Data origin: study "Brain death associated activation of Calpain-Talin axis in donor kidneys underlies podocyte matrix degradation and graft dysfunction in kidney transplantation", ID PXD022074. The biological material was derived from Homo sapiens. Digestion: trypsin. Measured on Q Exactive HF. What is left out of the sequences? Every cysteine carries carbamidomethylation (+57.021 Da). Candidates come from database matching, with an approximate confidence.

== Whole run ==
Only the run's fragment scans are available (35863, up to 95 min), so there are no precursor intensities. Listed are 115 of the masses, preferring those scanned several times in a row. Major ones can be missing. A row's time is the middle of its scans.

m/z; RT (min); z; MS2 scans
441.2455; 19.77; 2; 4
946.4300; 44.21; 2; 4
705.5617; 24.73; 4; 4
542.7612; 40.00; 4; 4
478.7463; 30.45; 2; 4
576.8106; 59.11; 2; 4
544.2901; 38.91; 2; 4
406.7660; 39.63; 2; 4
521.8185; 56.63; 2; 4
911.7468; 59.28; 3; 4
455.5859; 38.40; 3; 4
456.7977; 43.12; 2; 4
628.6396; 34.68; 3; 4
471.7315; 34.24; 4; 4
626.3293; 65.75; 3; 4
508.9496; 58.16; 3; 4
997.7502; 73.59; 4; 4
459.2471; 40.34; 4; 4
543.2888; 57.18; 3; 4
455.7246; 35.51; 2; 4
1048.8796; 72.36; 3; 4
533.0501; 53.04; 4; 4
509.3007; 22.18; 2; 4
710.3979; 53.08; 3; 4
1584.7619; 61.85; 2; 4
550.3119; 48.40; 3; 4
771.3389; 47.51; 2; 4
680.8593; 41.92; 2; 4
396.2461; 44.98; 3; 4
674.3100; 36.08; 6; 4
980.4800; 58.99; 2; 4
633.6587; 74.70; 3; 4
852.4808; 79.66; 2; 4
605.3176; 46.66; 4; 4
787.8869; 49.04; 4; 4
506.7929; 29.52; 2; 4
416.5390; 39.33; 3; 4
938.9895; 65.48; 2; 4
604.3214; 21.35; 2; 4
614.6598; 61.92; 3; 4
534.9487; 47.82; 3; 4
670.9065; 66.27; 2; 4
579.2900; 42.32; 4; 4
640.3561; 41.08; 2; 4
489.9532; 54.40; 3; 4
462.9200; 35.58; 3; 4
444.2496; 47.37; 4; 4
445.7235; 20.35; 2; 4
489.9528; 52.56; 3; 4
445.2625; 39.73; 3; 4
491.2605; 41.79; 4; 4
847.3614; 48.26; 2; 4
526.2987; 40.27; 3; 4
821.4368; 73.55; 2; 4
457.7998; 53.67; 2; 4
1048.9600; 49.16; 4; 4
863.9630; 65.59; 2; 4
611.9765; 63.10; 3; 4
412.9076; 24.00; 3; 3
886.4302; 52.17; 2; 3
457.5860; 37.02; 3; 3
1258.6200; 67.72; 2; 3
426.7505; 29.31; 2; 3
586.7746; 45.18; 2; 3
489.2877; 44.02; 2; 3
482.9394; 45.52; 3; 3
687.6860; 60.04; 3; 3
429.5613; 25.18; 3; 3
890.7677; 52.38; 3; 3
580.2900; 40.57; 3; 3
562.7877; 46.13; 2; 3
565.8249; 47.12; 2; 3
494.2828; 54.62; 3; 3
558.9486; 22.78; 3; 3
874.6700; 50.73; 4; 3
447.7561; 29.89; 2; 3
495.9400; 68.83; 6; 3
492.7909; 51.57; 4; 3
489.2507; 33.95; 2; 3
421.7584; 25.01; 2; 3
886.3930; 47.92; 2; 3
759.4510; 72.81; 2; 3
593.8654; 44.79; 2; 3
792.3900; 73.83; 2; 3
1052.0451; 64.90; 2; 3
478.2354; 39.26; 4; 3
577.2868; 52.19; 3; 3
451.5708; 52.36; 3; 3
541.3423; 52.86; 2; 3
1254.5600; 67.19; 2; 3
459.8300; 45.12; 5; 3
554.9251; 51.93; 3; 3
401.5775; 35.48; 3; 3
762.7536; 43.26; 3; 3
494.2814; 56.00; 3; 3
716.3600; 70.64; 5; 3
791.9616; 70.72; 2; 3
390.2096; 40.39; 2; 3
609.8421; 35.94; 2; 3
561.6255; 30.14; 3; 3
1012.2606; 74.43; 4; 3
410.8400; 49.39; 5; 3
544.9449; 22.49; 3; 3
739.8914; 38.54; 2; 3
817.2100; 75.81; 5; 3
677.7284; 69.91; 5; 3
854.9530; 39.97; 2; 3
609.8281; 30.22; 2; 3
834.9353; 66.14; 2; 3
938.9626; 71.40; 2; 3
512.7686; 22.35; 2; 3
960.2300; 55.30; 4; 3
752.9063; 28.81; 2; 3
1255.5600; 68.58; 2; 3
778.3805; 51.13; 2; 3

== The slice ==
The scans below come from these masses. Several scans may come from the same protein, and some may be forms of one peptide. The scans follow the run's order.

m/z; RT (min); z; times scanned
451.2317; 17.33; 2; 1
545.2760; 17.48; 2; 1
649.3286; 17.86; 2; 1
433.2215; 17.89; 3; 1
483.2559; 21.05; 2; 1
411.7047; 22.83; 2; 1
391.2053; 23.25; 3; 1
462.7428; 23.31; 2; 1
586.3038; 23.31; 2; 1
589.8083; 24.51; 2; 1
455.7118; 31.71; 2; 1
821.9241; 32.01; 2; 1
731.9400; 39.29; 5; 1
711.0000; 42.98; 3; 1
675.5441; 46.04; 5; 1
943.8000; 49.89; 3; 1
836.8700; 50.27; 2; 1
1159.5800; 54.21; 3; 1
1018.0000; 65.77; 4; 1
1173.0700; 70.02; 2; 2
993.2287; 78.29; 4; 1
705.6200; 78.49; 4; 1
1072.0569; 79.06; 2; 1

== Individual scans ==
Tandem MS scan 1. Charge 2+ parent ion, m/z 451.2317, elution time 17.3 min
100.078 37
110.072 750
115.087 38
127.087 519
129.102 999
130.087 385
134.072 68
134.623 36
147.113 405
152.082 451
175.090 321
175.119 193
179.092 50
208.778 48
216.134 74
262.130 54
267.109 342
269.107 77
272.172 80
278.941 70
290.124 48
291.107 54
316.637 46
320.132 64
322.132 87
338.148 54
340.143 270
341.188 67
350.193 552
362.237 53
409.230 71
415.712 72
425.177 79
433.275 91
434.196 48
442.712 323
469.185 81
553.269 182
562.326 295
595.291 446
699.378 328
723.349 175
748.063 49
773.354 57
Shortlist:
- AMHEASKK (0.99)
Identified fragments: y1 (147.113); y3 (362.237); y4 (433.275); y6 (699.378); y6(2+) (350.193); y7(2+) (415.712); b3 (340.143); b4 (469.185); y1-H2O (129.102); y1-NH3 (130.087); y6-H2O(2+) (341.188); b3-H2O (322.132); a2 (175.090); int SK (216.134); int HE (267.109); int MH (269.107); int HEA-H2O (320.132); int HEA (338.148); int HEAS (425.177); imm(H) (110.072)

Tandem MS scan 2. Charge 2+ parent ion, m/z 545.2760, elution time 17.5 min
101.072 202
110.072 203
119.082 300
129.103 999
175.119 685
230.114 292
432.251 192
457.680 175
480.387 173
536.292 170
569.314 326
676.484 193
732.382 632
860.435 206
Shortlist:
- TQQYHKER (0.99)
Identified fragments: y1 (175.119); y3 (432.251); y4 (569.314); y5 (732.382); y6 (860.435); b2 (230.114); imm(Q) (101.072); imm(H) (110.072)

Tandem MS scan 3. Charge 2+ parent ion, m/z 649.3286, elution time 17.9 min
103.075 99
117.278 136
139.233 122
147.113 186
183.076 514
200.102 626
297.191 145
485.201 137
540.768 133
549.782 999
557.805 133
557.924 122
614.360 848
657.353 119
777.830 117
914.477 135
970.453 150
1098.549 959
Shortlist:
- AQPSDNAPAKGNK (0.90)
Identified fragments: y1 (147.113); y6 (614.360); y9 (914.477); y11 (1098.549); y11(2+) (549.782); b2 (200.102); y11-H2O(2+) (540.768); b2-NH3 (183.076); int PAK (297.191); int PSDNA (485.201)

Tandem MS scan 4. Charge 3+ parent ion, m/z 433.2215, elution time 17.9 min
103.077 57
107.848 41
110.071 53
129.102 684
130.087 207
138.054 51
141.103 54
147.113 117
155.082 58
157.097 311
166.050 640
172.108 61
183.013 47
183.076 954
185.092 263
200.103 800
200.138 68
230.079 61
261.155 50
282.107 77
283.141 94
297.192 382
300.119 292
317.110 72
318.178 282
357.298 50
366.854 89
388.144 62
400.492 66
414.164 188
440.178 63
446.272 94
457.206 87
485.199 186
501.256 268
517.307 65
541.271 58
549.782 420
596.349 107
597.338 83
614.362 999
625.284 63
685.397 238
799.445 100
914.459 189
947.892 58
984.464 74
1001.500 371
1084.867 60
The same neutral mass as scan 3, at another charge and at about the same time. Recurring here: that scan's b2, y1, y6, y9 and y11(2+).
Shortlist:
- AQPSDNAPAKGNK (0.99)
Identified fragments: y1 (147.113); y2 (261.155); y3 (318.178); y4 (446.272); y5 (517.307); y6 (614.362); y7 (685.397); y8 (799.445); y9 (914.459); y10 (1001.500); y10(2+) (501.256); y11(2+) (549.782); y11(3+) (366.854); b2 (200.103); y1-H2O (129.102); y1-NH3 (130.087); y6-NH3 (597.338); y10-NH3 (984.464); y11-NH3(2+) (541.271); b2-NH3 (183.076); a2 (172.108); int PS-CO (157.097); int PS (185.092); int AK (200.138); int DN (230.079); int PSD-H2O (282.107); int NAP (283.141); int PAK (297.192); int PSD (300.119); int SDN (317.110); int SDNA (388.144); int PSDN (414.164); int PSDNA (485.199)

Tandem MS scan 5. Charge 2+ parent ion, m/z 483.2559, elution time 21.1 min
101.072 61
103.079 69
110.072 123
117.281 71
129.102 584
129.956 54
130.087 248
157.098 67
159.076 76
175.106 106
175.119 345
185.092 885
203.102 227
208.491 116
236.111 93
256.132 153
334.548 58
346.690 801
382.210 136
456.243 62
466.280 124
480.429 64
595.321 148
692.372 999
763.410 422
Shortlist:
- TTAPEKYR (0.99)
Identified fragments: y1 (175.119); y3 (466.280); y4 (595.321); y5 (692.372); y5(2+) (346.690); y6 (763.410); y6(2+) (382.210); b2 (203.102); b2-H2O (185.092); b3-H2O (256.132); a2 (175.106)

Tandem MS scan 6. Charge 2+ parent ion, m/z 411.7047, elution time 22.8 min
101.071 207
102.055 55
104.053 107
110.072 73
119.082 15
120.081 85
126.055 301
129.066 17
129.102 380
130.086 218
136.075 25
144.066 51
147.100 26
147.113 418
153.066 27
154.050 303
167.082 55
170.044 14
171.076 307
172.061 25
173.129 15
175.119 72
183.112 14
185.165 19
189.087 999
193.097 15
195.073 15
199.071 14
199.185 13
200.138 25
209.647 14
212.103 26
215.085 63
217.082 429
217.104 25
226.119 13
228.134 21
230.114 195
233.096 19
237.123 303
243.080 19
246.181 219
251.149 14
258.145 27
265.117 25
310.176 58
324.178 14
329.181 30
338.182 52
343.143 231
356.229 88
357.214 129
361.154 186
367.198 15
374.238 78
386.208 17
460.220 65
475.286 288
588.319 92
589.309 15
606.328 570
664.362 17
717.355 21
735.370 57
Shortlist:
- SEMTQVK (0.99)
Identified fragments: y1 (147.113); y2 (246.181); y3 (374.238); y4 (475.286); y5 (606.328); y6 (735.370); b2 (217.082); y1-H2O (129.102); y1-NH3 (130.086); y3-H2O (356.229); y3-NH3 (357.214); y5-H2O (588.319); y6-H2O (717.355); b2-H2O (199.071); a2 (189.087); int QV-CO (200.138); int TQ-H2O (212.103); int MT-H2O (215.085); int QV (228.134); int TQ (230.114); int MT (233.096); int TQV (329.181); int MTQ-H2O (343.143); int MTQ (361.154); int MTQV (460.220); imm(Q) (101.071); imm(E) (102.055); imm(M) (104.053)

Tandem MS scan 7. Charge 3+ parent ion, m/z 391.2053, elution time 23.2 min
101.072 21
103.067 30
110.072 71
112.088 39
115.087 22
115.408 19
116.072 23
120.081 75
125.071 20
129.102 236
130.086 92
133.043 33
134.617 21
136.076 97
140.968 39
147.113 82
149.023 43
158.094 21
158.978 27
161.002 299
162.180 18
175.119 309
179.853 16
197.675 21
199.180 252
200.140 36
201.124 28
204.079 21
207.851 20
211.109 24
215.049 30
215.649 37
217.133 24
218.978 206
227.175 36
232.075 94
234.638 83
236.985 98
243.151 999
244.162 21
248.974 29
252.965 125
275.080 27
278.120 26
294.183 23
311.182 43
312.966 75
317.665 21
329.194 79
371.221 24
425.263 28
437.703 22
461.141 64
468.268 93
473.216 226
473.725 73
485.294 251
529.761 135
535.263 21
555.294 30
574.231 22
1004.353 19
Shortlist:
- ILACNDPGRR (0.99)
Identified fragments: y1 (175.119); y4 (485.294); y4(2+) (243.151); y7(2+) (437.703); y8(2+) (473.216); y9(2+) (529.761); b2 (227.175); y1-NH3 (158.094); y4-NH3 (468.268); y4-NH3(2+) (234.638); a2 (199.180); int AC-CO (204.079); int AC (232.075); int CN (275.080); int PGR (311.182); imm(R-NH3) (112.088); imm(C(cam)) (133.043)

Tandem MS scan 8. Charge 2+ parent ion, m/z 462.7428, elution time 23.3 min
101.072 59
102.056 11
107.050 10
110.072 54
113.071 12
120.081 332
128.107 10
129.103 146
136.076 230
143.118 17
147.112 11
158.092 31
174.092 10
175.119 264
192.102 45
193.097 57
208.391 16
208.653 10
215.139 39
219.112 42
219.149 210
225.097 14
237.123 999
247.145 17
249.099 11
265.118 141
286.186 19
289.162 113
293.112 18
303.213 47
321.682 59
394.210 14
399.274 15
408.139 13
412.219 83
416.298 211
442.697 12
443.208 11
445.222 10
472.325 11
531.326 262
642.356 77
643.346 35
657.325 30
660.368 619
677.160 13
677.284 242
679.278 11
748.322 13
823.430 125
Shortlist:
- TYEDLKR (0.99)
Identified fragments: y1 (175.119); y2 (303.213); y3 (416.298); y4 (531.326); y5 (660.368); y6 (823.430); y6(2+) (412.219); b2 (265.118); y1-NH3 (158.092); y2-NH3 (286.186); y3-NH3 (399.274); y5-H2O (642.356); y5-NH3 (643.346); y5-H2O(2+) (321.682); a2 (237.123); int YE (293.112); int YED (408.139); imm(E) (102.056); imm(Y) (136.076)

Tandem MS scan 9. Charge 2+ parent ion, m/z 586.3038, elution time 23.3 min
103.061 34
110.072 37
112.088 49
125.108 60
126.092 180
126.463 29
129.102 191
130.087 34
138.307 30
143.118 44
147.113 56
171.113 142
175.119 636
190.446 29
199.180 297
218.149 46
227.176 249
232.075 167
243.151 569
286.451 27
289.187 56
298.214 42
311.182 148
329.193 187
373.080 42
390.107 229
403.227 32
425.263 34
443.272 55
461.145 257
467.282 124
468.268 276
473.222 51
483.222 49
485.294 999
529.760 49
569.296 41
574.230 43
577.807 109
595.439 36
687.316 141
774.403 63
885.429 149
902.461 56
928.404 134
Same neutral mass as scan 7, at another charge and at about the same time. Shared peaks include that scan's b2, y1, y4, y8(2+) and y9(2+).
Shortlist:
- ILACNDPGRR (0.98)
Identified fragments: y1 (175.119); y4 (485.294); y8(2+) (473.222); y9(2+) (529.760); b2 (227.176); b3 (298.214); b6 (687.316); y4-H2O (467.282); y4-NH3 (468.268); y8-NH3 (928.404); a2 (199.180); int AC (232.075); int PGR (311.182); int CND (390.107); int ACND (461.145); imm(R-NH3) (112.088)

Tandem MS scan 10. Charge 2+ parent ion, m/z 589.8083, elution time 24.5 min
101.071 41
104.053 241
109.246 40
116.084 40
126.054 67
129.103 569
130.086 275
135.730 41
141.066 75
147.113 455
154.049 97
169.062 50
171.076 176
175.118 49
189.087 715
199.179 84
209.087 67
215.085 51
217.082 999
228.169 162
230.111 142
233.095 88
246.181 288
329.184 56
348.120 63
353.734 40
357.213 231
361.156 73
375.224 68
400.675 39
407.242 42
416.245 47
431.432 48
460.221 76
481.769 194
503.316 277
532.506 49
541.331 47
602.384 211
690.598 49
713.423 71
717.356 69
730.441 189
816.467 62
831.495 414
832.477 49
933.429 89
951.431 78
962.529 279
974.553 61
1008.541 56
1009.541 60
Against scan 6, the neutral mass is about 356.21 Da heavier. Recurring here: that scan's b2, y1 and y2. Moved by the same mass: that scan's y3 to 730.441 (y6 here), y4 to 831.495 (y7 here), y5 to 962.529 (y8 here).
Shortlist:
- SEMTQVKEVK (0.99)
Identified fragments: y1 (147.113); y2 (246.181); y3 (375.224); y4 (503.316); y5 (602.384); y6 (730.441); y7 (831.495); y7(2+) (416.245); y8 (962.529); y8(2+) (481.769); b2 (217.082); b3 (348.120); b8 (933.429); y1-H2O (129.103); y1-NH3 (130.086); y2-H2O (228.169); y3-H2O (357.213); y6-NH3 (713.423); y7-H2O(2+) (407.242); a2 (189.087); int MT-H2O (215.085); int TQ (230.111); int MT (233.095); int MTQ (361.156); int MTQV (460.221); imm(Q) (101.071); imm(M) (104.053)

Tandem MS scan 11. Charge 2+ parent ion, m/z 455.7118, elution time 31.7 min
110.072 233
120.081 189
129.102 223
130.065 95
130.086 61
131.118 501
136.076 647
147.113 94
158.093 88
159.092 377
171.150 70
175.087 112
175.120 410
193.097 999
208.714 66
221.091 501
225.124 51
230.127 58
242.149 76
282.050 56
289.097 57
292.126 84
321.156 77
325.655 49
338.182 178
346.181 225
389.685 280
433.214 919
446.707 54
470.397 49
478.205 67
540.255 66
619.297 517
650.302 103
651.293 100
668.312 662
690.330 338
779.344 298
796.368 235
Shortlist:
- GYAWSGGGR (0.99)
Identified fragments: y1 (175.120); y4 (346.181); y5 (433.214); y6 (619.297); y7 (690.330); b2 (221.091); b3 (292.126); b4 (478.205); y1-NH3 (158.093); a2 (193.097); p-H2O(2+) (446.707); imm(Y) (136.076); imm(W) (159.092)

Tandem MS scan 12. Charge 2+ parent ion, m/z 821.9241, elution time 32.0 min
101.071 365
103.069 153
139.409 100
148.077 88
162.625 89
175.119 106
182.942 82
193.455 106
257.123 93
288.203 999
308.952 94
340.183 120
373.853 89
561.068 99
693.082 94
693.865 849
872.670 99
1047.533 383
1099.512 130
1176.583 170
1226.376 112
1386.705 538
Shortlist:
- AGQPLESDSVKQDIR (0.90)
Identified fragments: y1 (175.119); y2 (288.203); y9 (1047.533); y10 (1176.583); y12 (1386.705); y12(2+) (693.865); b3 (257.123); a2 (101.071); int PLE (340.183)

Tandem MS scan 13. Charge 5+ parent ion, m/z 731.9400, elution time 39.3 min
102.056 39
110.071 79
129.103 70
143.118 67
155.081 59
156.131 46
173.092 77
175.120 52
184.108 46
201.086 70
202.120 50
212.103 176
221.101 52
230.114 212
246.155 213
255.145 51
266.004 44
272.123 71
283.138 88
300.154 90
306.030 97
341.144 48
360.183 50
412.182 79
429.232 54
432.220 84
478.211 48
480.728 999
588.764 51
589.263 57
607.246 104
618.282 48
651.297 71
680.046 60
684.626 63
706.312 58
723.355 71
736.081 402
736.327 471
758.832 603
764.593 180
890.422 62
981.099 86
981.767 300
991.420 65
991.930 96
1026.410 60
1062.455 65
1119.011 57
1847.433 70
Shortlist:
- AGTAEAVIPENHEVLAGPDEHPQDTDARDADGEAR via the M+2 peak (0.65)
- AGTAEAVIPEN[Deamidated]HEVLAGPDEHPQDTDARDADGEAR via the M+1 peak (0.20)
Identified fragments, taking the likeliest candidate: y1 (175.120); y2 (246.155); y4 (432.220); y6 (618.282); y9(2+) (480.728); y11(2+) (588.764); y14(2+) (758.832); y19(3+) (684.626); y27(3+) (981.099); b3 (230.114); b3-H2O (212.103); b4-H2O (283.138); b5-H2O (412.182); a3 (202.120); int GP (155.081); int TA (173.092); int AE (201.086); int AEA (272.123); int EAV (300.154); int PEN (341.144); int PENHE (607.246); int PENHEV (706.312); imm(E) (102.056); imm(H) (110.071); y11(2+) isotope (589.263)

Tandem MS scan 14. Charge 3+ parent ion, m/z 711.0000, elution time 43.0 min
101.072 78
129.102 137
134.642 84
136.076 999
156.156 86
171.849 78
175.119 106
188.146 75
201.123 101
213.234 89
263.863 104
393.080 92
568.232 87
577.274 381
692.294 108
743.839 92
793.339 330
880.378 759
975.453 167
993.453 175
Shortlist:
- TTQKEVCGAYLSTDWSER (0.90)
Identified fragments: y1 (175.119); y4 (577.274); y5 (692.294); y6 (793.339); y7 (880.378); y8 (993.453); b9 (975.453); int LS (201.123); imm(Q) (101.072); imm(Y) (136.076)

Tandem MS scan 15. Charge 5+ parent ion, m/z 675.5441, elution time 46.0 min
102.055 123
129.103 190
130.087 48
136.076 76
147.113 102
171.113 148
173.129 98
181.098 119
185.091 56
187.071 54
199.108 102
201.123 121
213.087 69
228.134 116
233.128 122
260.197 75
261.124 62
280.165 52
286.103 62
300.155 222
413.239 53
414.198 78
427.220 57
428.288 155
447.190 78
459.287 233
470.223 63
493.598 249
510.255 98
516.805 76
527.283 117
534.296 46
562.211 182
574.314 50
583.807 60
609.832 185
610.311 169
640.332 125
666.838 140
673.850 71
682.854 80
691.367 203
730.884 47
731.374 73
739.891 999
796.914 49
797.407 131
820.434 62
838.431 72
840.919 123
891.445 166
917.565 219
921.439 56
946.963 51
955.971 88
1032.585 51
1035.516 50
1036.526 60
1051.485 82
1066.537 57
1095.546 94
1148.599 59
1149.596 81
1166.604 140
Shortlist:
- IGELNPEDKVAPTVETSDPYADDPVRHPALK (0.99)
Identified fragments: y1 (147.113); y2 (260.197); y4 (428.288); y8 (917.565); y8(2+) (459.287); y9 (1032.585); y9(2+) (516.805); y10(2+) (574.314); y11(2+) (609.832); y12(2+) (691.367); y13(2+) (739.891); y13(3+) (493.598); y14(2+) (797.407); y15(2+) (840.919); y16(2+) (891.445); y17(2+) (955.971); b2 (171.113); b3 (300.155); b4 (413.239); b5 (527.283); b11 (1166.604); b11(2+) (583.807); b13(2+) (682.854); b15(2+) (796.914); y1-H2O (129.103); y1-NH3 (130.087); y13-H2O(2+) (730.884); y13-NH3(2+) (731.374); y17-H2O(2+) (946.963); y20-H2O(2+) (1095.546); b5-NH3 (510.255); b11-H2O (1148.599); b13-H2O(2+) (673.850); b16-H2O(2+) (838.431); int TV-CO (173.129); int PT-H2O (181.098); int DP-CO (185.091); int GE (187.071); int PT (199.108); int TV (201.123); int DP (213.087); int LN (228.134); int PY-CO (233.128); int PY (261.124); int GELN (414.198); int PTVE (427.220); int DPYA (447.190); int PEDK (470.223); int PYADD (562.211); int PEDKVA (640.332); imm(E) (102.055); imm(Y) (136.076); b11-H2O isotope (1149.596)

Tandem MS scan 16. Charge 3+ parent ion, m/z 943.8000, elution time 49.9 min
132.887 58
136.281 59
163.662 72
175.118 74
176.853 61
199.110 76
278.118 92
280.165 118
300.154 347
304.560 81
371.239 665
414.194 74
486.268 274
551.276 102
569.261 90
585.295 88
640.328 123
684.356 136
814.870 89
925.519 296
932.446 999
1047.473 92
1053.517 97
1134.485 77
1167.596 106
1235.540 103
Shortlist:
- IGELNPEDKVAPTVETSDPYADDPVR via the M+2 peak (0.65)
- IGELN[Deamidated]PEDKVAPTVETSDPYADDPVR via the M+1 peak (0.25)
Identified fragments, taking the likeliest candidate: y1 (175.118); y3 (371.239); y4 (486.268); y8 (932.446); y9 (1047.473); y10 (1134.485); y11 (1235.540); b3 (300.154); int GELN (414.194); int PEDKVA (640.328)

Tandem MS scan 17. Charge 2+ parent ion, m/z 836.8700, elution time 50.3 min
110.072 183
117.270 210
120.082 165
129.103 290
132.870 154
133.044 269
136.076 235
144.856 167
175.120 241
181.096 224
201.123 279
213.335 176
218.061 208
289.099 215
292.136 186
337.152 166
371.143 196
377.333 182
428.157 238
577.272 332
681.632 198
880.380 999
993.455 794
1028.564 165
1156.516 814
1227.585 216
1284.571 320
Relative to scan 14, this peptide measures about 458.25 Da lighter. Recurring here: scan 14's y1, y4 and y8.
Shortlist:
- EVCGAYLSTDWSER (0.99)
Identified fragments: y1 (175.120); y4 (577.272); y8 (993.455); y9 (1156.516); y10 (1227.585); y11 (1284.571); b8 (880.380); b3-H2O (371.143); b4-H2O (428.157); a2 (201.123); imm(C(cam)) (133.044); imm(Y) (136.076)

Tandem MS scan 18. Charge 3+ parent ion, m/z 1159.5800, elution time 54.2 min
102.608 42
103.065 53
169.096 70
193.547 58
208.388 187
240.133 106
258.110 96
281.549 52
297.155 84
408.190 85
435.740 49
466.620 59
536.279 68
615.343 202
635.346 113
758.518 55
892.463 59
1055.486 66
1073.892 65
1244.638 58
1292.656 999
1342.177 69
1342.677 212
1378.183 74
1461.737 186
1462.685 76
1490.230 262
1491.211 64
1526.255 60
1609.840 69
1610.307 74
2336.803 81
Shortlist:
- EQPAAGPAAVPGGGSATAVRPPVPAVDFGNAQEAYR via the M+1 peak (0.35)
Identified fragments: y9 (1055.486); y26(2+) (1292.656); y27(2+) (1342.177); y30(2+) (1461.737); y31(2+) (1490.230); y34(2+) (1609.840); b2 (258.110); b10 (892.463); b4-H2O (408.190); int PA (169.096); int PAA (240.133); int QPA (297.155); y27(2+) isotope (1342.677)

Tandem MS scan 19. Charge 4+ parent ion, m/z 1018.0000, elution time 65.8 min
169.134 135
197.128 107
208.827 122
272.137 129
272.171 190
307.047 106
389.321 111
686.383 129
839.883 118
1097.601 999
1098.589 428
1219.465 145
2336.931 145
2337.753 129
Shortlist:
- RDYKGFSPSVDWETVDFDSAPSIQELPVQSAITEPR via the M+2 peak (0.55)
Identified fragments: y2 (272.171); y6 (686.383); y10 (1097.601); b2 (272.137); int PV-CO (169.134); int PV (197.128)

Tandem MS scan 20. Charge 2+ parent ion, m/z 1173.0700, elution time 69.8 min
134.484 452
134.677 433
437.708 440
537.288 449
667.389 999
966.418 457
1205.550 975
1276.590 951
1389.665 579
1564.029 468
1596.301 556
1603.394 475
Shortlist:
- AMDPEAEVLLAYEMN[Deamidated]GQPLPR (0.55)
Identified fragments: y6 (667.389); y10 (1205.550); y11 (1276.590); y12 (1389.665)

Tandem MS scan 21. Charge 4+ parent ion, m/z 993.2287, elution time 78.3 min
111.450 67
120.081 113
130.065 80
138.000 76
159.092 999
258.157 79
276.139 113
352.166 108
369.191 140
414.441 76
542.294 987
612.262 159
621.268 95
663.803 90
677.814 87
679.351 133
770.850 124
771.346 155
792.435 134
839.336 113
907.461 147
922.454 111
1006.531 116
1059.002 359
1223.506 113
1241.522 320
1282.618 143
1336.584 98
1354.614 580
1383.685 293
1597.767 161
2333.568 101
Shortlist:
- EEVSSHTSPETGIWVTLGSEVFDVTEFVDLHPGGPSK (0.90)
Identified fragments: y6 (542.294); y7 (679.351); y8 (792.435); y9 (907.461); y10 (1006.531); y12 (1282.618); y13 (1383.685); y15 (1597.767); y17(2+) (922.454); y20(2+) (1059.002); b12 (1241.522); b12(2+) (621.268); b13 (1354.614); b13(2+) (677.814); b14(2+) (770.850); b12-H2O (1223.506); b12-H2O(2+) (612.262); b13-H2O (1336.584); imm(F) (120.081); imm(W) (159.092); b14(2+) isotope (771.346)

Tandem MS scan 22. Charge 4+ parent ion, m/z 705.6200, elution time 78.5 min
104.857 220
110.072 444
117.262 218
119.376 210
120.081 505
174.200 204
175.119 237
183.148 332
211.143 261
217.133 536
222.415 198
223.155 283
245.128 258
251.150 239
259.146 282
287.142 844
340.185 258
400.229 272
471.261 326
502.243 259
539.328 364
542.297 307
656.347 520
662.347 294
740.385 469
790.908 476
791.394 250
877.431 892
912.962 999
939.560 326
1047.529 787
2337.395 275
Shortlist:
- [Delta:H(2)C(2)]-LM[Oxidation]LAAGGPLEPFWALYAVHNQSHVR (0.90)
Identified fragments: y1 (175.119); y6 (740.385); y7 (877.431); y9 (1047.529); y11(2+) (662.347); y13(2+) (790.908); y15(2+) (912.962); b2 (287.142); b3 (400.229); b4 (471.261); b5 (542.297); b7 (656.347); a2 (259.146); int PL-CO (183.148); int PL (211.143); int PF-CO (217.133); int PF (245.128); int PLE (340.185); int PFWA (502.243); imm(H) (110.072); imm(F) (120.081)

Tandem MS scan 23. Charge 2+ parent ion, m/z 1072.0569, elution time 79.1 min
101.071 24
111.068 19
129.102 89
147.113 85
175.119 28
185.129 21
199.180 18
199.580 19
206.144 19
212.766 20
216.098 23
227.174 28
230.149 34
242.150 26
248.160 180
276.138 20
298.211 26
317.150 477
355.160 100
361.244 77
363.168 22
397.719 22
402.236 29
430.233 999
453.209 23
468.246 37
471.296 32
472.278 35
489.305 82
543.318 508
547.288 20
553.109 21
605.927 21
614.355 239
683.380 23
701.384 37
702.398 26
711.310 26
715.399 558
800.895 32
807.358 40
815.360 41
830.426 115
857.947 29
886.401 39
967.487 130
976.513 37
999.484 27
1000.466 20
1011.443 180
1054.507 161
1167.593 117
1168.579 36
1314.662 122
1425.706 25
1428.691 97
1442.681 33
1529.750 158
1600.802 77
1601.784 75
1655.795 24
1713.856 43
Shortlist:
- SVIRSATNTTLPHMLMSQR (0.50)
Identified fragments: y1 (175.119); y8 (999.484); y11 (1314.662); y12 (1428.691); y13 (1529.750); y14 (1600.802); y14(2+) (800.895); b5 (543.318); b6 (614.355); b7 (715.399); imm(Q) (101.071)

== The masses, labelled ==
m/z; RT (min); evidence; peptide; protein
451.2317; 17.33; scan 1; AMHEASKK; BIN1
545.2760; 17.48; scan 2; TQQYHKER; PSPC1
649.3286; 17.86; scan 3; AQPSDNAPAKGNK; BIN1
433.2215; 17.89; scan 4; AQPSDNAPAKGNK; BIN1
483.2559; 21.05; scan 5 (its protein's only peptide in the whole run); TTAPEKYR; MOSPD2 (rests on one peptide)
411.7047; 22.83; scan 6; SEMTQVK; SUOX
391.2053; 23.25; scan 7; ILACNDPGRR; TBC1D24
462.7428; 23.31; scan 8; TYEDLKR; SF3A3
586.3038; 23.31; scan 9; ILACNDPGRR; TBC1D24
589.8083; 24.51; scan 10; SEMTQVKEVK; SUOX
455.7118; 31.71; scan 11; GYAWSGGGR; SUOX
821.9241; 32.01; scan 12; AGQPLESDSVKQDIR; TBC1D24
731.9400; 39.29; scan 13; AGTAEAVIPENHEVLAGPDEHPQDTDARDADGEAR via the M+2 peak (uncertain); MINDY1
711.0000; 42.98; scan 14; TTQKEVCGAYLSTDWSER; TBC1D24
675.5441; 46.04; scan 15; IGELNPEDKVAPTVETSDPYADDPVRHPALK; SUOX
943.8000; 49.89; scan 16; IGELNPEDKVAPTVETSDPYADDPVR via the M+2 peak (uncertain); SUOX
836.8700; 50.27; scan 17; EVCGAYLSTDWSER; TBC1D24
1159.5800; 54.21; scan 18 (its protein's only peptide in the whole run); EQPAAGPAAVPGGGSATAVRPPVPAVDFGNAQEAYR via the M+1 peak (only a guess); PRODH, if the peptide is right (rests on one peptide)
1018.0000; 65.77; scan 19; RDYKGFSPSVDWETVDFDSAPSIQELPVQSAITEPR via the M+2 peak (uncertain); SUOX, if the peptide is right
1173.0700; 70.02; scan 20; AMDPEAEVLLAYEMN[Deamidated]GQPLPR (uncertain); SUOX, if the peptide is right
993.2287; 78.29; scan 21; EEVSSHTSPETGIWVTLGSEVFDVTEFVDLHPGGPSK; SUOX
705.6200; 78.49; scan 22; [Delta:H(2)C(2)]-LM[Oxidation]LAAGGPLEPFWALYAVHNQSHVR; SUOX
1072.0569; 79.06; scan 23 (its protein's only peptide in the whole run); SVIRSATNTTLPHMLMSQR (uncertain); GATAD2B, if the peptide is right (rests on one peptide)

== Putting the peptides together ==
- Scans 1, 3 and 4: 2 peptides of Myc box-dependent-interacting protein 1 (BIN1, O00499). These scans cover residues 74-81 and 283-295 of its 593 residues.
- Scans 6, 10, 11, 15, 16, 21 and 22: 7 peptides of Sulfite oxidase, mitochondrial (SUOX, P51687). These scans cover residues 88-149, 157-187, 270-279 and 447-455 of its 545 residues. Scans 19 and 20 may belong here too.
- Scans 7, 9, 12, 14 and 17: 4 peptides of TBC1 domain family member 24 (TBC1D24, Q9ULP9). These scans cover residues 158-167, 256-270 and 398-415 of its 559 residues.